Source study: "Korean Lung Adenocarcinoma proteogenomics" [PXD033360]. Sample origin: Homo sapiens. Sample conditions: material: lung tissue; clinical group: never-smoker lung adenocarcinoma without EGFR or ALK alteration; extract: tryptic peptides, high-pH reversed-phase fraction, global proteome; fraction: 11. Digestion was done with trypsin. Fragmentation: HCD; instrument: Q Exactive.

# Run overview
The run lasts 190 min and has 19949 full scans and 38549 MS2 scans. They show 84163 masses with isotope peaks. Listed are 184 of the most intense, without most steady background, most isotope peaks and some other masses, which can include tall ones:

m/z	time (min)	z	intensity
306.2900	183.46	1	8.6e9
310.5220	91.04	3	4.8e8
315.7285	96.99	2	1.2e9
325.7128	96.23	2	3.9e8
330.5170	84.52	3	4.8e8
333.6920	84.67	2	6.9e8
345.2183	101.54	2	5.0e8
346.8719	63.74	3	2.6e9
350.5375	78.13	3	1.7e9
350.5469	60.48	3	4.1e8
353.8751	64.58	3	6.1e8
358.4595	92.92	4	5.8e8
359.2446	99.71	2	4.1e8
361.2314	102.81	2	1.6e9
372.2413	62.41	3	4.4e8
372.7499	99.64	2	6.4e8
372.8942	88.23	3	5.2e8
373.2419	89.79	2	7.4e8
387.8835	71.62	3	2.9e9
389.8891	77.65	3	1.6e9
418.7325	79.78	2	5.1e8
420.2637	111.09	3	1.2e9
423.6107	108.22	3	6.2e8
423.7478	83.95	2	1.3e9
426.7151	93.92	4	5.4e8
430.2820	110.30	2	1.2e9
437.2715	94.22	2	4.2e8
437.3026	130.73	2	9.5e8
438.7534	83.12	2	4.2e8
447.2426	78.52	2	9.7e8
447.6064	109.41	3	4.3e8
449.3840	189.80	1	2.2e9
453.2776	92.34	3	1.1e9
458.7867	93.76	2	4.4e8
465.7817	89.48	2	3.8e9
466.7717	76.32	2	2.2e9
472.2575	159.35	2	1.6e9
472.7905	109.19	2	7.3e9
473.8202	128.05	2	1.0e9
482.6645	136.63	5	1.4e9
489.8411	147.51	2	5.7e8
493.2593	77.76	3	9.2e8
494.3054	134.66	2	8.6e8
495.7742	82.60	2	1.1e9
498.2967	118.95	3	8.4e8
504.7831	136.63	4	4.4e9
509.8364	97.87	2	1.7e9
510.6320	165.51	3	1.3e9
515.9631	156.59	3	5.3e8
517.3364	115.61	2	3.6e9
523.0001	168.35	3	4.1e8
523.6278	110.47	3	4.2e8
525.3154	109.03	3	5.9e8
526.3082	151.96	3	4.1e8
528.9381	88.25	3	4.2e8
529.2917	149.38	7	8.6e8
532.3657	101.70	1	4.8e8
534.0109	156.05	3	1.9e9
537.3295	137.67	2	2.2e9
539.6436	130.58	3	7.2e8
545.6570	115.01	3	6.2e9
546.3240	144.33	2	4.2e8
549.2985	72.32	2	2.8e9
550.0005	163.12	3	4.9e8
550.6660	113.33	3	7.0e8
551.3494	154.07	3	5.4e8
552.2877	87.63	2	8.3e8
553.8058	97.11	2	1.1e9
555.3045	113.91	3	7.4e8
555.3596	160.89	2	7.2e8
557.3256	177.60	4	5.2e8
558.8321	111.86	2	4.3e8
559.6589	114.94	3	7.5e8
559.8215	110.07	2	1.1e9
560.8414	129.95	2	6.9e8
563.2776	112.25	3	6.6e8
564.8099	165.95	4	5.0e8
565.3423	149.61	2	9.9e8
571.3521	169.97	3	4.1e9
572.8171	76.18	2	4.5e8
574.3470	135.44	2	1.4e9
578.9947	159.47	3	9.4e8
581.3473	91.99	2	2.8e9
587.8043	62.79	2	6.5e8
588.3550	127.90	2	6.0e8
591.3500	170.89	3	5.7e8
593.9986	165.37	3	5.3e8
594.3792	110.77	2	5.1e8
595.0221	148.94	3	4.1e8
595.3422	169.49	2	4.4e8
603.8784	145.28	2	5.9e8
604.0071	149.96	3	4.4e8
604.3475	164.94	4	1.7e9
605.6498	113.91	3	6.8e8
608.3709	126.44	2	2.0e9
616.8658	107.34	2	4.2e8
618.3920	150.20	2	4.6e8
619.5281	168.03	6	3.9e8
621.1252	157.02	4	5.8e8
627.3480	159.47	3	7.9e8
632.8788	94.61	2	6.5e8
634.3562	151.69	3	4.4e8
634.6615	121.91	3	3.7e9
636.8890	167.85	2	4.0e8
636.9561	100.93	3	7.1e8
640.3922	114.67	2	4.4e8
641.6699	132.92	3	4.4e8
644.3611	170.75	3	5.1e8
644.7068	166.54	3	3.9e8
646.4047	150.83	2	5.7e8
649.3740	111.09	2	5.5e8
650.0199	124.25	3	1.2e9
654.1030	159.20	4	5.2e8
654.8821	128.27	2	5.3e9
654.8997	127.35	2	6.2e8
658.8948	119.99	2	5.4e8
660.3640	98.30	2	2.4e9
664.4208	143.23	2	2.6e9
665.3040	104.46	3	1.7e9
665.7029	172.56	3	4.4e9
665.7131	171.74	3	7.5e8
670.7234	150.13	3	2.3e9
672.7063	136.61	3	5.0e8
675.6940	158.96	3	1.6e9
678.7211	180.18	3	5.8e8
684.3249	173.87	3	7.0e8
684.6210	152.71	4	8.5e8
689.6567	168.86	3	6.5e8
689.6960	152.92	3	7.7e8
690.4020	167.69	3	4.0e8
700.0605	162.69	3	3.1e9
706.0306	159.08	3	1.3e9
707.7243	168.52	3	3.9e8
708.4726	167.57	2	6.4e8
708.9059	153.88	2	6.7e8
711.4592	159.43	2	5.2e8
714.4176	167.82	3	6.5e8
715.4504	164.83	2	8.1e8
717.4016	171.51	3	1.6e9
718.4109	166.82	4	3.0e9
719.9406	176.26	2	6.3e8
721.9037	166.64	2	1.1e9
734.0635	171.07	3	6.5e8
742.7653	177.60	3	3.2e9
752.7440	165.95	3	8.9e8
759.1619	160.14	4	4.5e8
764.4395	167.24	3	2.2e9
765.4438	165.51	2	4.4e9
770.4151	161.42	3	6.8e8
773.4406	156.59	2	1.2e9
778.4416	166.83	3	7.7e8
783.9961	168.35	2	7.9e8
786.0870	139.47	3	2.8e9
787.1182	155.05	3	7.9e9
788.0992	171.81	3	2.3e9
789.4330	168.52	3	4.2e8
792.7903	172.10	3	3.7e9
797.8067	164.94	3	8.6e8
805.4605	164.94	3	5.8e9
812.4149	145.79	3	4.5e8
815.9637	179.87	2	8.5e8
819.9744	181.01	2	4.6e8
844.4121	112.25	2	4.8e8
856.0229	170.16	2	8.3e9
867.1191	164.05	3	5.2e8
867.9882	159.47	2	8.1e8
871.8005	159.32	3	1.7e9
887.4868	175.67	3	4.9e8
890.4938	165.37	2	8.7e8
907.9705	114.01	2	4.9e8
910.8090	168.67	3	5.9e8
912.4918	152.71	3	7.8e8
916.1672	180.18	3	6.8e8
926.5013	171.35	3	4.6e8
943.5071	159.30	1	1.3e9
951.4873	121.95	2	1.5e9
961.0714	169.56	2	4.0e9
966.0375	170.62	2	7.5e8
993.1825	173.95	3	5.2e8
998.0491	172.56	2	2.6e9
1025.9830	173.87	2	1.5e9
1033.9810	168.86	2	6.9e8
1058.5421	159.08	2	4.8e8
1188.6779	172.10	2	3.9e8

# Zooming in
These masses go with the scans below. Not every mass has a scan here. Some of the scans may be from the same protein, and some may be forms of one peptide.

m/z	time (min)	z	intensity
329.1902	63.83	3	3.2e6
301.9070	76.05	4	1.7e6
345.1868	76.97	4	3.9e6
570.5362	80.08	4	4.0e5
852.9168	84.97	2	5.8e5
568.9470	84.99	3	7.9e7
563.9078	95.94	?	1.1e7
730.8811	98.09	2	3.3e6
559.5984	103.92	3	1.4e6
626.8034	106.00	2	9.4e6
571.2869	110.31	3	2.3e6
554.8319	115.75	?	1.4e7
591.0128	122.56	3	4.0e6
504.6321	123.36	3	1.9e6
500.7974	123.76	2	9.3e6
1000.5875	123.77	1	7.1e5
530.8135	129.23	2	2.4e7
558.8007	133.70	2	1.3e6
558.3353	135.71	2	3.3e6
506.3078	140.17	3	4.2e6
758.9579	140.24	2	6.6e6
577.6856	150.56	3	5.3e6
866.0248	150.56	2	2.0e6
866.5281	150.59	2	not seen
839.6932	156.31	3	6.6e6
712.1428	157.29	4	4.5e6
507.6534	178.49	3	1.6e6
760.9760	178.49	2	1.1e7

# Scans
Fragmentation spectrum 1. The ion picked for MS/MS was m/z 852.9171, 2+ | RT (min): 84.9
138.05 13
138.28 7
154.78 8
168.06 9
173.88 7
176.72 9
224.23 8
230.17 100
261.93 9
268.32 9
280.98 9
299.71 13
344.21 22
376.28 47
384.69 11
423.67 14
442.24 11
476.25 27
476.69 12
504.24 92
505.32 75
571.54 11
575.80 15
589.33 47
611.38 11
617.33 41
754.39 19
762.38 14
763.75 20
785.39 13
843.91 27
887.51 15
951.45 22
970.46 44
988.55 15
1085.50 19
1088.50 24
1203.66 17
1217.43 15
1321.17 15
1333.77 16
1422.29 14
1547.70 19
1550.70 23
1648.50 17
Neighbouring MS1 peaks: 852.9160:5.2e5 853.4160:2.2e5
Peak labels: [(230.17, "tag ion"), (344.21, "b1"), (376.28, "y1"), (476.25, "a2"), (504.24, "b2"), (505.32, "y2"), (589.33, "a3"), (617.33, "b3"), (754.39, "b4"), (843.91, "parent-H2O++"), (951.45, "y6"), (970.46, "b6"), (1085.50, "b7"), (1088.50, "y7")]
Call: (tmt)-NC(cam)IHTDDDEK(tmt), very high
Protein: Sulfide:quinone oxidoreductase, mitochondrial (SQOR, Q9Y6N5)

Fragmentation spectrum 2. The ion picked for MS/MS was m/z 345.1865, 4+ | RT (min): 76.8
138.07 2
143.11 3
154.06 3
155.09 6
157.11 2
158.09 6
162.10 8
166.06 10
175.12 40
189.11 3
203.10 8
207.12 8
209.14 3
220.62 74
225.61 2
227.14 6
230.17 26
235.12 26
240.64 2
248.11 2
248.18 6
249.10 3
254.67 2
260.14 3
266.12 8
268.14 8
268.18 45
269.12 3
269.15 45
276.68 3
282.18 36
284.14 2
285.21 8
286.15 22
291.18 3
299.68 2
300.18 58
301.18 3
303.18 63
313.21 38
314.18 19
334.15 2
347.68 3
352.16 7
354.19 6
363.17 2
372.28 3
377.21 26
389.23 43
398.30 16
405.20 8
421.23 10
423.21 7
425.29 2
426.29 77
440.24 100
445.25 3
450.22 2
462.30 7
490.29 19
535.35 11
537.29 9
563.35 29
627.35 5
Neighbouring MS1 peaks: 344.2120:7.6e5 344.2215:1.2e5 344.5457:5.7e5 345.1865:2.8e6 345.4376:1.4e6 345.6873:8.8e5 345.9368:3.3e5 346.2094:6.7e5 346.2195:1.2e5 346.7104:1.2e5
Peak labels: [(157.11, "y1-H2O"), (158.09, "y1-NH3"), (175.12, "y1"), (207.12, "PH-CO internal"), (220.62, "y3++"), (230.17, "tag ion"), (235.12, "PH internal"), (266.12, "HQ internal"), (269.15, "y4++"), (286.15, "y2-NH3"), (303.18, "y2"), (314.18, "b3++"), (352.16, "HVD internal"), (363.17, "PHQ internal"), (377.21, "b1"), (421.23, "b5++"), (423.21, "y3-NH3"), (426.29, "b2-CH4SO"), (440.24, "y3"), (462.30, "a2"), (490.29, "b2"), (537.29, "y4"), (563.35, "b3-CH4SO"), (627.35, "b3")]
Call: (tmt)-M(ox)LHVDPHQR, very high
Protein: Ribosomal protein S6 kinase alpha-1 (RPS6KA1, Q15418) (or a close relative)

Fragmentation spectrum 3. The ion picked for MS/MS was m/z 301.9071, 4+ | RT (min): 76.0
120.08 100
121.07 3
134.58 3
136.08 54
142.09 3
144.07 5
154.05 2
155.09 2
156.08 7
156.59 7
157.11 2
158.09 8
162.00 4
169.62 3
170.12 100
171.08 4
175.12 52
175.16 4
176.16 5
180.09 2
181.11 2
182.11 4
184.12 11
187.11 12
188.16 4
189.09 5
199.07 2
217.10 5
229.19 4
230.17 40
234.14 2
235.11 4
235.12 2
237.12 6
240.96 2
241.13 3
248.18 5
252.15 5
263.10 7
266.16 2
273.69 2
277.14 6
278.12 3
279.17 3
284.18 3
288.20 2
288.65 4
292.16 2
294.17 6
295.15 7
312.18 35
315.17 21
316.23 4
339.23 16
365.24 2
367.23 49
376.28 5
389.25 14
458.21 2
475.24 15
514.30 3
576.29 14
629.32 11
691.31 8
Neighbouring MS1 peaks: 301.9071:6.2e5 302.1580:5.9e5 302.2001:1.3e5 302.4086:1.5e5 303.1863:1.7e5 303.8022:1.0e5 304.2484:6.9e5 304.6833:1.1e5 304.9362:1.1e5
Peak labels: [(120.08, "Imm-F"), (136.08, "Imm-Y"), (156.59, "y2++"), (157.11, "y1-H2O"), (158.09, "y1-NH3"), (175.12, "y1"), (184.12, "b1++"), (230.17, "tag ion"), (235.11, "FD-CO internal"), (263.10, "FD internal"), (288.65, "y4++"), (294.17, "y2-H2O"), (295.15, "y2-NH3"), (312.18, "y2"), (315.17, "b3++"), (339.23, "a1"), (367.23, "b1"), (458.21, "y3-NH3"), (475.24, "y3"), (514.30, "b2"), (576.29, "y4"), (629.32, "b3"), (691.31, "y5")]
Call: (tmt)-HFDTYHR, very high
Protein: Plakophilin-2 (PKP2, Q99959)

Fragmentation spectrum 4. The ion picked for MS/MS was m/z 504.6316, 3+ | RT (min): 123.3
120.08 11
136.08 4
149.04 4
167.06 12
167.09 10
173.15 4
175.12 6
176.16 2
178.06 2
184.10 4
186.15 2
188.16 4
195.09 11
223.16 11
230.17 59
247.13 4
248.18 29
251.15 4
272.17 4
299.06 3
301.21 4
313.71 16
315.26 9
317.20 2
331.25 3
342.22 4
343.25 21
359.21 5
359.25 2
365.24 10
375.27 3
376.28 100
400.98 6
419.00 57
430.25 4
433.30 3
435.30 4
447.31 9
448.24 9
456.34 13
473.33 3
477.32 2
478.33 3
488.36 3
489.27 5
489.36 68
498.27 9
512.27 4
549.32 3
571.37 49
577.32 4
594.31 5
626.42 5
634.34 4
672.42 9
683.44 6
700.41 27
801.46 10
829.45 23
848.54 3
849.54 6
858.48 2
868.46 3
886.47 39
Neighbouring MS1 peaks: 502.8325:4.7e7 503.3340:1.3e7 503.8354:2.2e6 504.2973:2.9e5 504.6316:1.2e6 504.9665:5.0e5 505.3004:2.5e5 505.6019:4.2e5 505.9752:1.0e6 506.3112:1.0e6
Peak labels: [(167.09, "GH-CO internal"), (195.09, "GH internal"), (223.16, "HI-CO internal"), (230.17, "tag ion"), (251.15, "HI internal"), (313.71, "y3++"), (315.26, "a1"), (342.22, "y4++"), (343.25, "b1"), (359.25, "y1-NH3"), (376.28, "y1"), (456.34, "b2"), (489.36, "y2"), (512.27, "b7++"), (571.37, "b3"), (626.42, "y3"), (672.42, "a4"), (683.44, "y4"), (700.41, "b4"), (801.46, "a5"), (829.45, "b5"), (858.48, "a6"), (868.46, "b6-H2O"), (886.47, "b6")]
Call: (tmt)-LLDEEGHIK(tmt), very high
Protein: Ribosomal protein S6 kinase alpha-1 (RPS6KA1, Q15418) (or a close relative)

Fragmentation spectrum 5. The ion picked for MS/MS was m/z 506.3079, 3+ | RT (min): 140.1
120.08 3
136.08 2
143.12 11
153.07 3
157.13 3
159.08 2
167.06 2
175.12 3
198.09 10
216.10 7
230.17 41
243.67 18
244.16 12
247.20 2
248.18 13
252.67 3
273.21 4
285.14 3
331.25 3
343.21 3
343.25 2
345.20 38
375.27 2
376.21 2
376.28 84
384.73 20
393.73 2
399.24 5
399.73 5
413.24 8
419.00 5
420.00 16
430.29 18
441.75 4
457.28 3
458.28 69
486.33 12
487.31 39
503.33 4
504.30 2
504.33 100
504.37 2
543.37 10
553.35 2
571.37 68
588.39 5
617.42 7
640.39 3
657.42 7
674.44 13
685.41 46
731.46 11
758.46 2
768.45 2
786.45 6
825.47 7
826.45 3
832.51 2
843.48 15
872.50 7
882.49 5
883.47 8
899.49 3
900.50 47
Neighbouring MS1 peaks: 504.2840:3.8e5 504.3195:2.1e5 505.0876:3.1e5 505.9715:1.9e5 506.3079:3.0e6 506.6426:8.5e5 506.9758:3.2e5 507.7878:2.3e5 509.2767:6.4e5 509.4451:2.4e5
Peak labels: [(159.08, "TG internal"), (198.09, "NT-H2O internal"), (216.10, "NT internal"), (230.17, "tag ion"), (244.16, "y2-NH3++"), (252.67, "y2++"), (345.20, "b1"), (376.28, "y1"), (430.29, "a2"), (458.28, "b2"), (486.33, "y2-H2O"), (487.31, "y2-NH3"), (504.33, "y2"), (543.37, "a3"), (553.35, "b3-H2O"), (571.37, "b3"), (617.42, "y3"), (657.42, "y4-NH3"), (674.44, "y4"), (685.41, "b4"), (731.46, "y5"), (758.46, "a5"), (768.45, "b5-H2O"), (786.45, "b5"), (825.47, "b6-H2O"), (826.45, "b6-NH3"), (832.51, "y6"), (843.48, "b6"), (872.50, "a7"), (882.49, "b7-H2O"), (883.47, "b7-NH3"), (900.50, "b7")]
Call: (tmt)-DLLNTGGIQK(tmt), very high
Protein: Plakophilin-2 (PKP2, Q99959)

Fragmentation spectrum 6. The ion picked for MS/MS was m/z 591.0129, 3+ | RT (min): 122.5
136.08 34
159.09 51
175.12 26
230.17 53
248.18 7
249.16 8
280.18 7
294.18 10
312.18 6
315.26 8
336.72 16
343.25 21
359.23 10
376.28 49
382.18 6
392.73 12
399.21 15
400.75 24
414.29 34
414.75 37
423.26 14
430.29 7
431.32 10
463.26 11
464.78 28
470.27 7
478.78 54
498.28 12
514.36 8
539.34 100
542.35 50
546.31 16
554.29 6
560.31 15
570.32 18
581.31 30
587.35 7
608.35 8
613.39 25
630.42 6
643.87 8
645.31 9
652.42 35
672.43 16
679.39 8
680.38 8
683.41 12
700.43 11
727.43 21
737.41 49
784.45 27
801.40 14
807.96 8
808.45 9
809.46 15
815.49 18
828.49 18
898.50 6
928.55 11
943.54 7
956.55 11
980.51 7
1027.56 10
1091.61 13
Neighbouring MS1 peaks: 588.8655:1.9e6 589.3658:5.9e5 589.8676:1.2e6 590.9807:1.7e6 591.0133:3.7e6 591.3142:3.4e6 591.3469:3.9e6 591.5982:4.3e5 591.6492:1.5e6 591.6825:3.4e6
Peak labels: [(136.08, "Imm-Y"), (230.17, "tag ion"), (294.18, "b4++"), (376.28, "y1"), (414.75, "b6++"), (470.27, "b7-NH3++"), (478.78, "b7++"), (539.34, "y2"), (560.31, "b8++"), (570.32, "b4-NH3"), (587.35, "b4"), (652.42, "y3"), (672.43, "a5"), (683.41, "b5-NH3"), (700.43, "b5"), (815.49, "y4"), (828.49, "b6"), (928.55, "a7"), (943.54, "y5"), (956.55, "b7")]
Call: (tmt)-RGGSIQQYIYK(tmt), very high
Protein: Proteoglycan 4 (PRG4, Q92954)
Apparently also in the isolation window: (tmt)-LAQANGWGVM(ox)VSHR, charge 3, m/z 590.98; its peaks: y1 175.12, y2 312.18, y3 399.21, b2 414.29, y4 498.28, b3 542.35, b4 613.39, y5 645.31, b5 727.43, b6 784.45, y7 801.40, b8 1027.56

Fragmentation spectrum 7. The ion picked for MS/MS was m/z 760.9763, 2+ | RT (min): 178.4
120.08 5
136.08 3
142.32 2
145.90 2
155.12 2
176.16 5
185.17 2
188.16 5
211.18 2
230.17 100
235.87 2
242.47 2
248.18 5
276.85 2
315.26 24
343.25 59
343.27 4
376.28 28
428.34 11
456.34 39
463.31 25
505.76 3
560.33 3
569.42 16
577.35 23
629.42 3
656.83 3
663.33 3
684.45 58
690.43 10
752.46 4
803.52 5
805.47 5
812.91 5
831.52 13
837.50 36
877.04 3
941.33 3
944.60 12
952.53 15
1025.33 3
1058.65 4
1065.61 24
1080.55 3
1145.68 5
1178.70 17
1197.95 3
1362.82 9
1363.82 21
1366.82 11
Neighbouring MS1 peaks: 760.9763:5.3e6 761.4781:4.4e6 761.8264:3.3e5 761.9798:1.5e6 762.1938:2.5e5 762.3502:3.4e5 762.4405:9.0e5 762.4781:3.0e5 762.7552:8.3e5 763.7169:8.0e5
Peak labels: [(120.08, "Imm-F"), (230.17, "tag ion"), (315.26, "a1"), (343.25, "b1"), (376.28, "y1"), (428.34, "a2"), (456.34, "b2"), (463.31, "y2"), (560.33, "y3-NH3"), (569.42, "b3"), (577.35, "y3"), (684.45, "b4"), (690.43, "y4"), (752.46, "parent-NH3++"), (803.52, "a5"), (831.52, "b5"), (837.50, "y5"), (944.60, "b6"), (952.53, "y6"), (1058.65, "b7"), (1065.61, "y7"), (1145.68, "b8"), (1178.70, "y8")]
Call: (tmt)-LILDFLNSK(tmt), very high
Protein: WD repeat-containing protein 47 (WDR47, O94967)

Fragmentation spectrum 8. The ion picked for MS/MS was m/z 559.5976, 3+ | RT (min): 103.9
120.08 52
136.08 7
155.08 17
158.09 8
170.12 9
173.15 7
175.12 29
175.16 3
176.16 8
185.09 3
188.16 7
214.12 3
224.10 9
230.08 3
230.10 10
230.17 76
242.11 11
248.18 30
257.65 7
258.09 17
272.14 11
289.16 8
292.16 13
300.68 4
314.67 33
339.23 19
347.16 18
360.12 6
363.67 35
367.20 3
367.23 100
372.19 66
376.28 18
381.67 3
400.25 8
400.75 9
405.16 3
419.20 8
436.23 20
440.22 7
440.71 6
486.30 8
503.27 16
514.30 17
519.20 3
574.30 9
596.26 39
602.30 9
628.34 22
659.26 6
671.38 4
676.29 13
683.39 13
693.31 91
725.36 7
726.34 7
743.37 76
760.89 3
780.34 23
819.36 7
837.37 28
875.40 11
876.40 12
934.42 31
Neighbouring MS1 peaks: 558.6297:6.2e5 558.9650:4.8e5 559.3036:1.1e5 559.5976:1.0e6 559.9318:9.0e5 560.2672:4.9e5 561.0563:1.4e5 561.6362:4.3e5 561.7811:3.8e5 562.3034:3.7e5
Peak labels: [(120.08, "Imm-F"), (155.08, "PG internal"), (158.09, "y1-NH3"), (175.12, "y1"), (185.09, "SP internal"), (224.10, "PGS-H2O internal"), (230.08, "ND internal"), (230.10, "PC(cam)-CO internal"), (230.17, "tag ion"), (242.11, "PGS internal"), (257.65, "b2++"), (258.09, "PC(cam) internal"), (272.14, "y2-NH3"), (289.16, "y2"), (314.67, "b3++"), (339.23, "a1"), (347.16, "y5++"), (363.67, "b4-NH3++"), (367.23, "b1"), (372.19, "b4++"), (381.67, "y6-H2O++"), (405.16, "PC(cam)F internal"), (419.20, "y3-NH3"), (436.23, "y3"), (440.22, "b6-H2O++"), (440.71, "b6-NH3++"), (486.30, "a2"), (514.30, "b2"), (519.20, "PC(cam)FN internal"), (596.26, "y4"), (628.34, "b3"), (676.29, "y5-NH3"), (693.31, "y5"), (725.36, "b4-H2O"), (726.34, "b4-NH3"), (743.37, "b4"), (780.34, "y6"), (819.36, "y7-H2O"), (837.37, "y7"), (934.42, "y8")]
Call: (tmt)-HFNDPGSPC(cam)FNR, very high
Protein: E3 ubiquitin-protein ligase RNF14 (RNF14, Q9UBS8)

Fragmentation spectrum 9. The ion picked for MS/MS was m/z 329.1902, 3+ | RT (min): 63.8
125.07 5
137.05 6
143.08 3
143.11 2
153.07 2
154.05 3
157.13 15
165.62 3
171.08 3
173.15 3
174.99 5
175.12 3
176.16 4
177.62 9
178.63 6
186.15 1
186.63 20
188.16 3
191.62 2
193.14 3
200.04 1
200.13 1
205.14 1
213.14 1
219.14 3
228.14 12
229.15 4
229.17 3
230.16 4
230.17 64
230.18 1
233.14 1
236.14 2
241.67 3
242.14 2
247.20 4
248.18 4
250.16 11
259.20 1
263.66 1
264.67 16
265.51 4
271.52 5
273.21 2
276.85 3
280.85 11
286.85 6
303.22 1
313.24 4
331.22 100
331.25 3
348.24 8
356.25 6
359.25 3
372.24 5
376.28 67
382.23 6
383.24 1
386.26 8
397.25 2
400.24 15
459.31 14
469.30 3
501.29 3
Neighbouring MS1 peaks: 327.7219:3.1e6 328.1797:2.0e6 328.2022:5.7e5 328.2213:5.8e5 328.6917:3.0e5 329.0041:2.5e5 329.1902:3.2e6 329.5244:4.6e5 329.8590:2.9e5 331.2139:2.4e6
Peak labels: no ion series assigned
Call: unknown

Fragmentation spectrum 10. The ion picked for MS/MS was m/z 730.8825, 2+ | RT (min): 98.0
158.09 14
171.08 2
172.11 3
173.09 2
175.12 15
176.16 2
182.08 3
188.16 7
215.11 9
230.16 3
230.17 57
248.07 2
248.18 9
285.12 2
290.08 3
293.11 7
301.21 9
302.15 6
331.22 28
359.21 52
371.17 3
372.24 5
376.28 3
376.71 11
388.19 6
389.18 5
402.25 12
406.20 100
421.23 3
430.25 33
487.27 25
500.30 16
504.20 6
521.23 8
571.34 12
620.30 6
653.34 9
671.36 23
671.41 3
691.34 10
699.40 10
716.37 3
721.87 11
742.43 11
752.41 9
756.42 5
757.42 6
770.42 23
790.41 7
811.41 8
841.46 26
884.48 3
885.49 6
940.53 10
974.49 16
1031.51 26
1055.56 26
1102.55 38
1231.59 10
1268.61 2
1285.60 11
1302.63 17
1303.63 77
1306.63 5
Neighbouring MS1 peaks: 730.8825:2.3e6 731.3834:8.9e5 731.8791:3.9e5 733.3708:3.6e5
Peak labels: [(158.09, "y1-NH3"), (175.12, "y1"), (215.11, "y2-NH3"), (230.17, "tag ion"), (302.15, "y3-NH3"), (331.22, "a1"), (359.21, "b1"), (388.19, "y4-H2O"), (389.18, "y4-NH3"), (402.25, "a2"), (406.20, "y4"), (430.25, "b2"), (487.27, "b3"), (504.20, "y5-NH3"), (521.23, "y5"), (620.30, "y6"), (653.34, "b5-H2O"), (671.36, "b5"), (691.34, "y7"), (721.87, "parent-H2O++"), (742.43, "a6"), (752.41, "b6-H2O"), (770.42, "b6"), (790.41, "y8"), (841.46, "b7"), (940.53, "b8"), (974.49, "y10"), (1031.51, "y11"), (1055.56, "b9"), (1102.55, "y12")]
Call: (tmt)-EAGPSVAVDSSGR, very high
Protein: Plakophilin-2 (PKP2, Q99959)

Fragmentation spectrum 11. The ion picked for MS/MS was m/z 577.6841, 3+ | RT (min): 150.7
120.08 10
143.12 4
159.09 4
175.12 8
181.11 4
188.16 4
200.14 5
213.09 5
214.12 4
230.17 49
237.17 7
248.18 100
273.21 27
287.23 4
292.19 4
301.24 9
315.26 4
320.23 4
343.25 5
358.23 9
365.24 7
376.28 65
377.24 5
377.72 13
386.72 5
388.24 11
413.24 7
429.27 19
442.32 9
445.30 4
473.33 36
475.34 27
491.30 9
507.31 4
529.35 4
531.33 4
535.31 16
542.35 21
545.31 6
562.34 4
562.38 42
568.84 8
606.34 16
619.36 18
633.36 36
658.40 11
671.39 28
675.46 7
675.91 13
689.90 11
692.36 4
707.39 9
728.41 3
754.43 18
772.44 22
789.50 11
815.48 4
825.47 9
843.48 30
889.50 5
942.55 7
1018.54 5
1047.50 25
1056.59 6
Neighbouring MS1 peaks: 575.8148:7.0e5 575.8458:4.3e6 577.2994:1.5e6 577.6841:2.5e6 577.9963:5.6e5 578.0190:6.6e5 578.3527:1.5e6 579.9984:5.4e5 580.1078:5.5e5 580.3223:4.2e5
Peak labels: [(230.17, "tag ion"), (358.23, "b1"), (376.28, "y1"), (429.27, "b2"), (475.34, "y2"), (542.35, "b3"), (562.38, "y3"), (671.39, "b4"), (675.46, "y4"), (754.43, "b5-H2O"), (772.44, "b5"), (789.50, "y5"), (815.48, "a6"), (825.47, "b6-H2O"), (843.48, "b6"), (942.55, "b7"), (1056.59, "b8")]
Call: (tmt)-QALETAVNLSVK(tmt), very high
Protein: Telomerase protein component 1 (TEP1, Q99973)

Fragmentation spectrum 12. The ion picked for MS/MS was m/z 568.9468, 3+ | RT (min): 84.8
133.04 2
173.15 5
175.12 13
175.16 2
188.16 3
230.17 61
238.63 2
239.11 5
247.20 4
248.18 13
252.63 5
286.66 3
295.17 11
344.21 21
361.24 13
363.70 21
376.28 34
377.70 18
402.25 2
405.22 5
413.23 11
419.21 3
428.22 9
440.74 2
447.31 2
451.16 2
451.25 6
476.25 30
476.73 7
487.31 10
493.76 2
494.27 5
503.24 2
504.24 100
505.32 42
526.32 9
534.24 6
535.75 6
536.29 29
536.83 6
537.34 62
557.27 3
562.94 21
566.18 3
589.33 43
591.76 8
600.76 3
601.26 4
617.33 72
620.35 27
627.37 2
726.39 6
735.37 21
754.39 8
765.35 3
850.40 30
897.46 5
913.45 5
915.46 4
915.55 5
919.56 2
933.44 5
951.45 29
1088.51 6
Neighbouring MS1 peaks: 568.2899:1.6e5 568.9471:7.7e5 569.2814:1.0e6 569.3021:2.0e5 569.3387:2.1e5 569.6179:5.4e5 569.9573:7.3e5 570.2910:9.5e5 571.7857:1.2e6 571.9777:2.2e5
Same neutral mass as scan 1, in a different charge state and at about the same time. The peaks in common include that scan's b1, b2, b3, b4, y1, y2, y6 and y7.
Peak labels: [(133.04, "Imm-C(cam)"), (230.17, "tag ion"), (239.11, "HT internal"), (344.21, "b1"), (376.28, "y1"), (377.70, "b4++"), (419.21, "b5-H2O++"), (428.22, "b5++"), (476.25, "a2"), (476.73, "b6-H2O++"), (487.31, "y2-H2O"), (504.24, "b2"), (505.32, "y2"), (534.24, "b7-H2O++"), (535.75, "y7-H2O++"), (562.94, "parent-H2O+++"), (589.33, "a3"), (591.76, "b8-H2O++"), (600.76, "b8++"), (601.26, "b8++ isotope"), (617.33, "b3"), (620.35, "y3"), (726.39, "a4"), (735.37, "y4"), (754.39, "b4"), (850.40, "y5"), (933.44, "y6-H2O"), (951.45, "y6"), (1088.51, "y7")]
Call: (tmt)-NC(cam)IHTDDDEK(tmt), very high
Protein: Sulfide:quinone oxidoreductase, mitochondrial (SQOR, Q9Y6N5)

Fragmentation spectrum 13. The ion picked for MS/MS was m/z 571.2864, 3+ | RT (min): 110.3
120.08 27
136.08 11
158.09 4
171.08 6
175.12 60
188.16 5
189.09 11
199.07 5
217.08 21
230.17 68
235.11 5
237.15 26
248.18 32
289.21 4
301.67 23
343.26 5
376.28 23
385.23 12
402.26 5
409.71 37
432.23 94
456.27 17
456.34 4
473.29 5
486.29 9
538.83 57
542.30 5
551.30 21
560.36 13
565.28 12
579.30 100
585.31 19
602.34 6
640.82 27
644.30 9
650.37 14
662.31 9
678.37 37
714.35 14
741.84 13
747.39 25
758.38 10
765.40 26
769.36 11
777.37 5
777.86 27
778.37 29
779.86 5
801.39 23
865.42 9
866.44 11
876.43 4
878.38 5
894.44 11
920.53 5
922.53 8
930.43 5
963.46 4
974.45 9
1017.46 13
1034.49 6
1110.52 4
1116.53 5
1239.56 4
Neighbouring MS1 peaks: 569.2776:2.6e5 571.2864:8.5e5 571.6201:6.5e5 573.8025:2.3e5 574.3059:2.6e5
Peak labels: [(120.08, "Imm-F"), (158.09, "y1-NH3"), (175.12, "y1"), (189.09, "SE-CO internal"), (199.07, "SE-H2O internal"), (217.08, "SE internal"), (230.17, "tag ion"), (237.15, "y4++"), (289.21, "a1"), (301.67, "y5++"), (385.23, "y3-NH3"), (402.26, "y3"), (409.71, "y7++"), (432.23, "b2"), (456.27, "y4-NH3"), (473.29, "y4"), (551.30, "a3"), (565.28, "parent-H2O+++"), (579.30, "b3"), (585.31, "y5-NH3"), (602.34, "y5"), (640.82, "y11++"), (650.37, "a4"), (678.37, "b4"), (714.35, "y6-NH3"), (747.39, "b5-H2O"), (765.40, "b5"), (801.39, "y7-NH3"), (866.44, "a6"), (876.43, "b6-H2O"), (894.44, "b6"), (930.43, "y8-NH3"), (963.46, "b7-H2O"), (1017.46, "y9-NH3"), (1034.49, "y9"), (1110.52, "b8"), (1116.53, "y10-NH3"), (1239.56, "b9")]
Call: (tmt)-SDFVSESEEAARR, very high
Protein: Telomerase protein component 1 (TEP1, Q99973)

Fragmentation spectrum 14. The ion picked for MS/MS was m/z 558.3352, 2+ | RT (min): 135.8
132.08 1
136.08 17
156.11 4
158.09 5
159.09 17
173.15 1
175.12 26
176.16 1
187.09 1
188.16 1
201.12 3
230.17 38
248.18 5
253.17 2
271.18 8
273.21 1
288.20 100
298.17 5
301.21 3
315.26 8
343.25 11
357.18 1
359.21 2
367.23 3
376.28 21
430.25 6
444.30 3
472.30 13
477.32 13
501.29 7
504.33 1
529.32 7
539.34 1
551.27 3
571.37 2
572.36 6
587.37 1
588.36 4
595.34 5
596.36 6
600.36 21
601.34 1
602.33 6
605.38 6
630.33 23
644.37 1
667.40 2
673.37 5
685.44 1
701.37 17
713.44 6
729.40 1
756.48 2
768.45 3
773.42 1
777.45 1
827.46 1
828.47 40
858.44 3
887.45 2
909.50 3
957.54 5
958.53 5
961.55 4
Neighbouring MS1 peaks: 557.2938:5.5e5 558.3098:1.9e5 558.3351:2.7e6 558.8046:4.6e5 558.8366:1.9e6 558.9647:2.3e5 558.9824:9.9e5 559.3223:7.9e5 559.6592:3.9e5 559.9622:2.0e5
Peak labels: [(158.09, "y1-NH3"), (175.12, "y1"), (230.17, "tag ion"), (271.18, "y2-NH3"), (288.20, "y2"), (315.26, "a1"), (343.25, "b1"), (357.18, "GAID internal"), (444.30, "a2"), (472.30, "b2"), (529.32, "b3"), (572.36, "a4"), (600.36, "b4"), (644.37, "y6"), (685.44, "a5"), (713.44, "b5"), (773.42, "y7"), (828.47, "b6")]
Call: (tmt)-IEGAIDIR, very high
Protein: 1-phosphatidylinositol 4,5-bisphosphate phosphodiesterase gamma-1 (PLCG1, P19174)

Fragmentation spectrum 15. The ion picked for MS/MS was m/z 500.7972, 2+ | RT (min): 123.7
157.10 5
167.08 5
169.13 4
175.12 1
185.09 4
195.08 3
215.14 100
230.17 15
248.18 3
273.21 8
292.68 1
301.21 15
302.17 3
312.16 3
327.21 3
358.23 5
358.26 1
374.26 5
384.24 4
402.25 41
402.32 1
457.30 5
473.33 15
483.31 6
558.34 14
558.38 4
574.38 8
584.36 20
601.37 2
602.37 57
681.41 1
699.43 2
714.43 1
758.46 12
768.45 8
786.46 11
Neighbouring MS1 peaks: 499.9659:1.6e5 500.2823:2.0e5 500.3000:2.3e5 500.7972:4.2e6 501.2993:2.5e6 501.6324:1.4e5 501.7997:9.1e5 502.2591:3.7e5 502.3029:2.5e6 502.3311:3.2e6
Peak labels: [(157.10, "PS-CO internal"), (167.08, "PS-H2O internal"), (185.09, "PS internal"), (215.14, "y2"), (230.17, "tag ion"), (273.21, "a1"), (301.21, "b1"), (302.17, "y3"), (374.26, "a2"), (384.24, "b2-H2O"), (402.25, "b2"), (473.33, "a3"), (483.31, "b3-H2O"), (574.38, "a4"), (584.36, "b4-H2O"), (602.37, "b4"), (681.41, "b5-H2O"), (699.43, "b5"), (758.46, "a6"), (768.45, "b6-H2O"), (786.46, "b6")]
Call: (tmt)-ATVTPSPV, very high
Protein: Nuclear ubiquitous casein and cyclin-dependent kinase substrate 1 (NUCKS1, Q9H1E3)

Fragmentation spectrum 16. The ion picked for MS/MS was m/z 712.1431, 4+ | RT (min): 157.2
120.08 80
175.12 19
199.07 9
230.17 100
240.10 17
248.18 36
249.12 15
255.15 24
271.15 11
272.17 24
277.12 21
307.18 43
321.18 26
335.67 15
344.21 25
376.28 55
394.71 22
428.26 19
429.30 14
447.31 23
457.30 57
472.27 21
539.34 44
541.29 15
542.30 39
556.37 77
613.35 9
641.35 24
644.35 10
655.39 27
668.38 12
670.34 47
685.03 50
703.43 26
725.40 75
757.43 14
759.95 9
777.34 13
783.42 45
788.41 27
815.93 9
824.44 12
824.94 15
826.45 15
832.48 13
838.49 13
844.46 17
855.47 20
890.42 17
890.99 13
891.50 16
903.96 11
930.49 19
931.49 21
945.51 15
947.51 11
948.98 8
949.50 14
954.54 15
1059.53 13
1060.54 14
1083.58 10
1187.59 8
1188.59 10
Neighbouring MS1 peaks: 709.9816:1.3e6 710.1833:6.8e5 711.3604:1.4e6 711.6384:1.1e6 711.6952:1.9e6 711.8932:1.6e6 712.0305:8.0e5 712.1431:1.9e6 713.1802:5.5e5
Peak labels: [(120.08, "Imm-F"), (175.12, "y1"), (230.17, "tag ion"), (255.15, "y2-NH3"), (272.17, "y2"), (344.21, "b1"), (428.26, "y4"), (429.30, "a2"), (457.30, "b2"), (539.34, "b3-NH3"), (542.30, "y5"), (556.37, "b3"), (655.39, "y6"), (703.43, "b4"), (815.93, "b10-NH3++"), (824.44, "b10++"), (824.94, "b10++ isotope"), (832.48, "b5"), (855.47, "y8"), (945.51, "b12++"), (947.51, "b6"), (954.54, "y9"), (1083.58, "y10")]
Call: (tmt)-NLVFEDNDNK(tmt)LEVAELNGVPR as its M+2 isotope, high
Protein: Plakophilin-2 (PKP2, Q99959)

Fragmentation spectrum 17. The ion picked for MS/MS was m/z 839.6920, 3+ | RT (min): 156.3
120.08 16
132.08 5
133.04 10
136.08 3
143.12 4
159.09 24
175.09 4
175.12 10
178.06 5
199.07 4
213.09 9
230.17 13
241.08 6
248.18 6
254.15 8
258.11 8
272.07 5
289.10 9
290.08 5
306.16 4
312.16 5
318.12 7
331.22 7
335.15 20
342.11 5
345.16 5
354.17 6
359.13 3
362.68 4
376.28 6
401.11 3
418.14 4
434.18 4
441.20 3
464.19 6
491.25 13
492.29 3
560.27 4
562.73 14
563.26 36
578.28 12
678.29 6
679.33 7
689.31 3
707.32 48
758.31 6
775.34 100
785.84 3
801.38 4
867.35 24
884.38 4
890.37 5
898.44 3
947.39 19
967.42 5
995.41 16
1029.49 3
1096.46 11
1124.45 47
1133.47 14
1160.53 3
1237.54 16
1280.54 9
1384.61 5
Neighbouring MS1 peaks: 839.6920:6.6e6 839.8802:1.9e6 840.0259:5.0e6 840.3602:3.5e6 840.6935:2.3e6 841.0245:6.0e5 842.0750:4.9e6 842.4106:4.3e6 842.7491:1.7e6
Peak labels: [(120.08, "Imm-F"), (133.04, "Imm-C(cam)"), (159.09, "Imm-W"), (175.12, "y1"), (213.09, "DP internal"), (230.17, "tag ion"), (258.11, "QE internal"), (272.07, "EC(cam)-H2O internal"), (289.10, "C(cam)Q internal"), (290.08, "EC(cam) internal"), (312.16, "PDV internal"), (318.12, "y2-NH3"), (331.22, "b1"), (335.15, "y2"), (359.13, "WGD internal"), (418.14, "EC(cam)Q internal"), (441.20, "PDVE internal"), (464.19, "y3"), (491.25, "b2"), (560.27, "b3-H2O"), (563.26, "y4"), (578.28, "b3"), (678.29, "y5"), (679.33, "a4"), (689.31, "b4-H2O"), (707.32, "b4"), (758.31, "y6-NH3"), (775.34, "y6"), (867.35, "b5"), (890.37, "y7"), (947.39, "y8"), (967.42, "a6"), (995.41, "b6"), (1096.46, "a7"), (1124.45, "b7"), (1133.47, "y9"), (1237.54, "b8"), (1280.54, "y10"), (1384.61, "b9")]
Call: (tmt)-TC(cam)SEC(cam)QELFWGDPDVEC(cam)R, very high
Protein: Laminin subunit beta-1 (LAMB1, P07942)

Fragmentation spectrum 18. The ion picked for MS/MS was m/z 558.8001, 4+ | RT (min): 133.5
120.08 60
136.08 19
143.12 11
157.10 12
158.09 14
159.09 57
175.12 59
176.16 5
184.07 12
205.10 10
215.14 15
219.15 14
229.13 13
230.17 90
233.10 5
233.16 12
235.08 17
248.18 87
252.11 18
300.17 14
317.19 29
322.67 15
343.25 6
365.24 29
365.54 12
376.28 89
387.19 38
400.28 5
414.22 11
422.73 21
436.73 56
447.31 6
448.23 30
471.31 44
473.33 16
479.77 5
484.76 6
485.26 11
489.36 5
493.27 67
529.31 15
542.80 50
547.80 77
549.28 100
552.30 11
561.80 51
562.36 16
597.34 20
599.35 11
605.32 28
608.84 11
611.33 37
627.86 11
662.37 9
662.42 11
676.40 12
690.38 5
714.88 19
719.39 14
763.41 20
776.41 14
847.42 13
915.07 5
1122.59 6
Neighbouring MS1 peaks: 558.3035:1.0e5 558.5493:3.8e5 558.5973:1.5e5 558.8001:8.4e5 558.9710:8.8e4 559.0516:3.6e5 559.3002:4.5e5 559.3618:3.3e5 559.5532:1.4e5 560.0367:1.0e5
Peak labels: [(136.08, "Imm-Y"), (158.09, "y1-NH3"), (175.12, "y1"), (229.13, "y2-NH3"), (230.17, "tag ion"), (300.17, "y3-NH3"), (317.19, "y3"), (322.67, "b3++"), (387.19, "b4++"), (436.73, "b5++"), (448.23, "y4"), (484.76, "b6-NH3++"), (485.26, "b6-NH3++ isotope"), (493.27, "b6++"), (542.80, "b7++"), (549.28, "y5"), (599.35, "b8++"), (627.86, "b9++"), (662.37, "y6"), (719.39, "y7"), (776.41, "y8")]
Call: (tmt)-NHYEVLVLGGGSGGITMAAR as its M+1 isotope, very high
Protein: Sulfide:quinone oxidoreductase, mitochondrial (SQOR, Q9Y6N5)

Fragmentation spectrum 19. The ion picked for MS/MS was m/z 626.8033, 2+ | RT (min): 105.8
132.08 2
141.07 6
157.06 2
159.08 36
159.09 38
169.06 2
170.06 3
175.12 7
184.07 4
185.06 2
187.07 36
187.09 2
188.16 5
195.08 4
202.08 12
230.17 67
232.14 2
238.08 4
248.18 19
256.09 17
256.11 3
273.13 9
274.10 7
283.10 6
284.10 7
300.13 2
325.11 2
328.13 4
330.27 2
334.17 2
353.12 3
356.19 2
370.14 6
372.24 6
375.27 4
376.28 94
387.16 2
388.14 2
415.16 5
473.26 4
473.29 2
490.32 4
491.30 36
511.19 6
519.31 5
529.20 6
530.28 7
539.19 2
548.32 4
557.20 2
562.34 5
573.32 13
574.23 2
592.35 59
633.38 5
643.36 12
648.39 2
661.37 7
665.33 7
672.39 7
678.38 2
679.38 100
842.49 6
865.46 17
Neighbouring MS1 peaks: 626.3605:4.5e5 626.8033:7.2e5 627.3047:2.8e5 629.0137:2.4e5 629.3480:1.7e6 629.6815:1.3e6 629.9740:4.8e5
Peak labels: [(159.08, "a2"), (159.09, "Imm-W"), (169.06, "b2-H2O"), (184.07, "SN-H2O internal"), (187.07, "b2"), (202.08, "SN internal"), (230.17, "tag ion"), (256.09, "b3-H2O"), (274.10, "b3"), (370.14, "b4-H2O"), (376.28, "y1"), (388.14, "b4"), (473.29, "y2-H2O"), (491.30, "y2"), (557.20, "b5-NH3"), (574.23, "b5"), (592.35, "y3"), (661.37, "y4-H2O"), (679.38, "y4"), (865.46, "y5")]
Call: DASNWSTDK(tmt), very high
Protein: Activator of 90 kDa heat shock protein ATPase homolog 1 (AHSA1, O95433)

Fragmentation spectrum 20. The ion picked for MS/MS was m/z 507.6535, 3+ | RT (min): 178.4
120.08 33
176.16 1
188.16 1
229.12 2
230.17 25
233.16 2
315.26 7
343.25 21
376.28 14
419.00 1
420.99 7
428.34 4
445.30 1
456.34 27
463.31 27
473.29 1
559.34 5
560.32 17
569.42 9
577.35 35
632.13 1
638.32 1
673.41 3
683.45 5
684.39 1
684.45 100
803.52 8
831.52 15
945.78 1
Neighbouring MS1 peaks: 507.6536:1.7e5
The same neutral mass as scan 7, in a different charge state and at about the same time. The peaks in common include that scan's b1, b2, b3, b4, b5, y1, y2 and y3.
Peak labels: [(120.08, "Imm-F"), (229.12, "LD internal"), (230.17, "tag ion"), (315.26, "a1"), (343.25, "b1"), (376.28, "y1"), (428.34, "a2"), (445.30, "y2-H2O"), (456.34, "b2"), (463.31, "y2"), (559.34, "y3-H2O"), (560.32, "y3-NH3"), (569.42, "b3"), (577.35, "y3"), (673.41, "y4-NH3"), (684.45, "b4"), (803.52, "a5"), (831.52, "b5")]
Call: (tmt)-LILDFLNSK(tmt), very high
Protein: WD repeat-containing protein 47 (WDR47, O94967)

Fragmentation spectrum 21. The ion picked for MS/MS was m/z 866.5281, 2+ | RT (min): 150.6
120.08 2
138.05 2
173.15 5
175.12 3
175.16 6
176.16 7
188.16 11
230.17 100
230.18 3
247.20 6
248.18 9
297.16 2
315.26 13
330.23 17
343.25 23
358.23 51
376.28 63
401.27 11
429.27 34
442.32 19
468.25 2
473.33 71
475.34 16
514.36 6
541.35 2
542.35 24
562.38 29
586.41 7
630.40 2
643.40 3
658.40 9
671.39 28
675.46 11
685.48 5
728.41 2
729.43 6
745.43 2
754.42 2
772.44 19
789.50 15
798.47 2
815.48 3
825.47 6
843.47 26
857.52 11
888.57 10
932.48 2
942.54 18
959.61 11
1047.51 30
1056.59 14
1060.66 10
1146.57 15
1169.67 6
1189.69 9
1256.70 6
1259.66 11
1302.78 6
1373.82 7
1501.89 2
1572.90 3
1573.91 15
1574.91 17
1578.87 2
Peak labels: [(230.17, "tag ion"), (330.23, "a1"), (358.23, "b1"), (376.28, "y1"), (401.27, "a2"), (429.27, "b2"), (475.34, "y2"), (514.36, "a3"), (542.35, "b3"), (562.38, "y3"), (643.40, "a4"), (671.39, "b4"), (675.46, "y4"), (754.42, "b5-H2O"), (772.44, "b5"), (789.50, "y5"), (815.48, "a6"), (825.47, "b6-H2O"), (843.47, "b6"), (857.52, "parent-NH3++"), (888.57, "y6"), (942.54, "b7"), (959.61, "y7"), (1056.59, "b8"), (1060.66, "y8"), (1169.67, "b9"), (1189.69, "y9"), (1256.70, "b10"), (1302.78, "y10"), (1373.82, "y11")]
Call: (tmt)-QALETAVNLSVK(tmt) as its M+1 isotope, very high
Protein: Telomerase protein component 1 (TEP1, Q99973)

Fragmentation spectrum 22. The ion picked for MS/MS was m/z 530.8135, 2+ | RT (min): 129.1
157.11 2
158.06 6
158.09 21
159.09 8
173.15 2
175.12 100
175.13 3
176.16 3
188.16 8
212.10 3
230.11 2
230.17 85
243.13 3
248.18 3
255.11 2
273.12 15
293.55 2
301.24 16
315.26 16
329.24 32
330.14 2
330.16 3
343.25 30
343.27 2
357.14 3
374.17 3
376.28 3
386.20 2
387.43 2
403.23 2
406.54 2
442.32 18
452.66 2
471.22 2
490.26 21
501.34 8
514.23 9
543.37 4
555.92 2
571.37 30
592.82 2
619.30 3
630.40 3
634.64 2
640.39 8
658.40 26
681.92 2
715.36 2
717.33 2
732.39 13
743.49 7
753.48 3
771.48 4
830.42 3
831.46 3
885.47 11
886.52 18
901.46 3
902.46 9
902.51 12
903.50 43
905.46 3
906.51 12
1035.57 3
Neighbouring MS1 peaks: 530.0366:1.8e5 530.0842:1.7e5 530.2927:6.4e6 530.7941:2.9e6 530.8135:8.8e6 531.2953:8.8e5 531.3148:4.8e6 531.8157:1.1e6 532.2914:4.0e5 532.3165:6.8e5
Peak labels: [(157.11, "y1-H2O"), (158.09, "y1-NH3"), (175.12, "y1"), (230.17, "tag ion"), (243.13, "LE internal"), (273.12, "y2-NH3"), (301.24, "a1"), (329.24, "b1"), (330.16, "LES internal"), (386.20, "y3-NH3"), (403.23, "y3"), (442.32, "b2"), (490.26, "y4"), (543.37, "a3"), (571.37, "b3"), (619.30, "y5"), (630.40, "a4"), (640.39, "b4-H2O"), (658.40, "b4"), (715.36, "y6-NH3"), (732.39, "y6"), (743.49, "a5"), (753.48, "b5-H2O"), (771.48, "b5")]
Call: (tmt)-VLESLDR, very high
Protein: BRI3-binding protein (BRI3BP, Q8WY22)

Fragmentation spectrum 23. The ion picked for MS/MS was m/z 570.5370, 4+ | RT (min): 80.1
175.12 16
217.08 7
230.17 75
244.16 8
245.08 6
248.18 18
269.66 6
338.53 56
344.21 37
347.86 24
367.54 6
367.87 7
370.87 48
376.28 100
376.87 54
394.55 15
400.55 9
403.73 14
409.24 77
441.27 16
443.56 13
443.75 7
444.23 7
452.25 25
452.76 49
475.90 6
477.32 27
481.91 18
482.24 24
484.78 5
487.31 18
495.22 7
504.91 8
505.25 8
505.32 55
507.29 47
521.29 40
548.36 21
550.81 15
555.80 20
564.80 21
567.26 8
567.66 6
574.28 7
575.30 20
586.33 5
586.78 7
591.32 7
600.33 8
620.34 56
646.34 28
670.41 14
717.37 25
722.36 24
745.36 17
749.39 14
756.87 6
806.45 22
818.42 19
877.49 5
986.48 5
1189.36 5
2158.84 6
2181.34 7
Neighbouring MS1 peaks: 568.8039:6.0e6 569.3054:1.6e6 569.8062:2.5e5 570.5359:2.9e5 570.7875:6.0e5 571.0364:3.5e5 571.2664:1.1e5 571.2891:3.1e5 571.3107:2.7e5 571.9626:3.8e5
Peak labels: [(217.08, "SE internal"), (230.17, "tag ion"), (244.16, "y2-H2O++"), (245.08, "ED internal"), (347.86, "b5+++"), (376.28, "y1"), (376.87, "b6+++"), (400.55, "b7+++"), (409.24, "b3++"), (443.56, "b8+++"), (443.75, "b4-H2O++"), (452.76, "b4++"), (481.91, "b9+++"), (482.24, "b9+++ isotope"), (487.31, "y2-H2O"), (505.32, "y2"), (521.29, "b5++"), (555.80, "b6-H2O++"), (564.80, "b6++"), (567.26, "y8-H2O++"), (591.32, "b7-H2O++"), (600.33, "b7++"), (620.34, "y3"), (722.36, "b9++"), (749.39, "y4"), (756.87, "b10-H2O++")]
Call: (tmt)-K(tmt)DDSHSAEDSEDEK(tmt), very high
Protein: Nuclear ubiquitous casein and cyclin-dependent kinase substrate 1 (NUCKS1, Q9H1E3)

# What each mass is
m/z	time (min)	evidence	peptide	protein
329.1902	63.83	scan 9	unknown	-
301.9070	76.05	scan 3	(tmt)-HFDTYHR	PKP2
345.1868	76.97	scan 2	(tmt)-M(ox)LHVDPHQR	RPS6KA1 (or a close relative)
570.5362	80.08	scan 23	(tmt)-K(tmt)DDSHSAEDSEDEK(tmt)	NUCKS1
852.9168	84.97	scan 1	(tmt)-NC(cam)IHTDDDEK(tmt)	SQOR
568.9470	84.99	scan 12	(tmt)-NC(cam)IHTDDDEK(tmt)	SQOR
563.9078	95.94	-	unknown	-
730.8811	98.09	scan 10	(tmt)-EAGPSVAVDSSGR	PKP2
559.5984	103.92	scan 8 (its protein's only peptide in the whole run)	(tmt)-HFNDPGSPC(cam)FNR	RNF14 (rests on one peptide)
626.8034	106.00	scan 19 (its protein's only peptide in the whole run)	DASNWSTDK(tmt)	AHSA1 (rests on one peptide)
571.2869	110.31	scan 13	(tmt)-SDFVSESEEAARR	TEP1
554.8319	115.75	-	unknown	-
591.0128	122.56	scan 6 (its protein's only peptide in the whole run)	(tmt)-RGGSIQQYIYK(tmt)	PRG4 (rests on one peptide)
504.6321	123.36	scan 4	(tmt)-LLDEEGHIK(tmt)	RPS6KA1 (or a close relative)
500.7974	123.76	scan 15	(tmt)-ATVTPSPV	NUCKS1
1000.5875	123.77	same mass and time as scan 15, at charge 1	(tmt)-ATVTPSPV	NUCKS1
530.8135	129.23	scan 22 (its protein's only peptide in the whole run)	(tmt)-VLESLDR	BRI3BP (rests on one peptide)
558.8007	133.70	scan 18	(tmt)-NHYEVLVLGGGSGGITMAAR as its M+1 isotope	SQOR
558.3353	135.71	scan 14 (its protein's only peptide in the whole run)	(tmt)-IEGAIDIR	PLCG1 (rests on one peptide)
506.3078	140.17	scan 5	(tmt)-DLLNTGGIQK(tmt)	PKP2
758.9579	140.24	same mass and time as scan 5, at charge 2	(tmt)-DLLNTGGIQK(tmt)	PKP2
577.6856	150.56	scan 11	(tmt)-QALETAVNLSVK(tmt)	TEP1
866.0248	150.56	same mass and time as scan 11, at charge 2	(tmt)-QALETAVNLSVK(tmt)	TEP1
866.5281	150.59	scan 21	(tmt)-QALETAVNLSVK(tmt) as its M+1 isotope	TEP1
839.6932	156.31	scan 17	(tmt)-TC(cam)SEC(cam)QELFWGDPDVEC(cam)R	LAMB1
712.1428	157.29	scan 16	(tmt)-NLVFEDNDNK(tmt)LEVAELNGVPR as its M+2 isotope	PKP2
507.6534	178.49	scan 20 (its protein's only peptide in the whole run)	(tmt)-LILDFLNSK(tmt)	WDR47 (rests on one peptide)
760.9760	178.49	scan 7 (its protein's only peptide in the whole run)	(tmt)-LILDFLNSK(tmt)	WDR47 (rests on one peptide)

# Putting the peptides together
- Scans 1, 12 and 18: 2 peptides of Sulfide:quinone oxidoreductase, mitochondrial (SQOR, Q9Y6N5). These scans cover residues 42-61 and 126-135 of its 450 residues.
- Scans 2 and 4: 2 peptides of Ribosomal protein S6 kinase alpha-1 (RPS6KA1, Q15418). These scans cover residues 194-202 and 655-663 of its 735 residues. Each could also come from a close relative.
- Scans 3, 5, 10 and 16: 4 peptides of Plakophilin-2 (PKP2, Q99959). These scans cover residues 213-219, 303-315, 421-441 and 812-821 of its 881 residues.
- Scans 11, 13 and 21: 2 peptides of Telomerase protein component 1 (TEP1, Q99973). These scans cover residues 657-668 and 1044-1056 of its 2627 residues.
- Scans 15 and 23: 2 peptides of Nuclear ubiquitous casein and cyclin-dependent kinase substrate 1 (NUCKS1, Q9H1E3). These scans cover residues 70-83 and 176-183 of its 243 residues.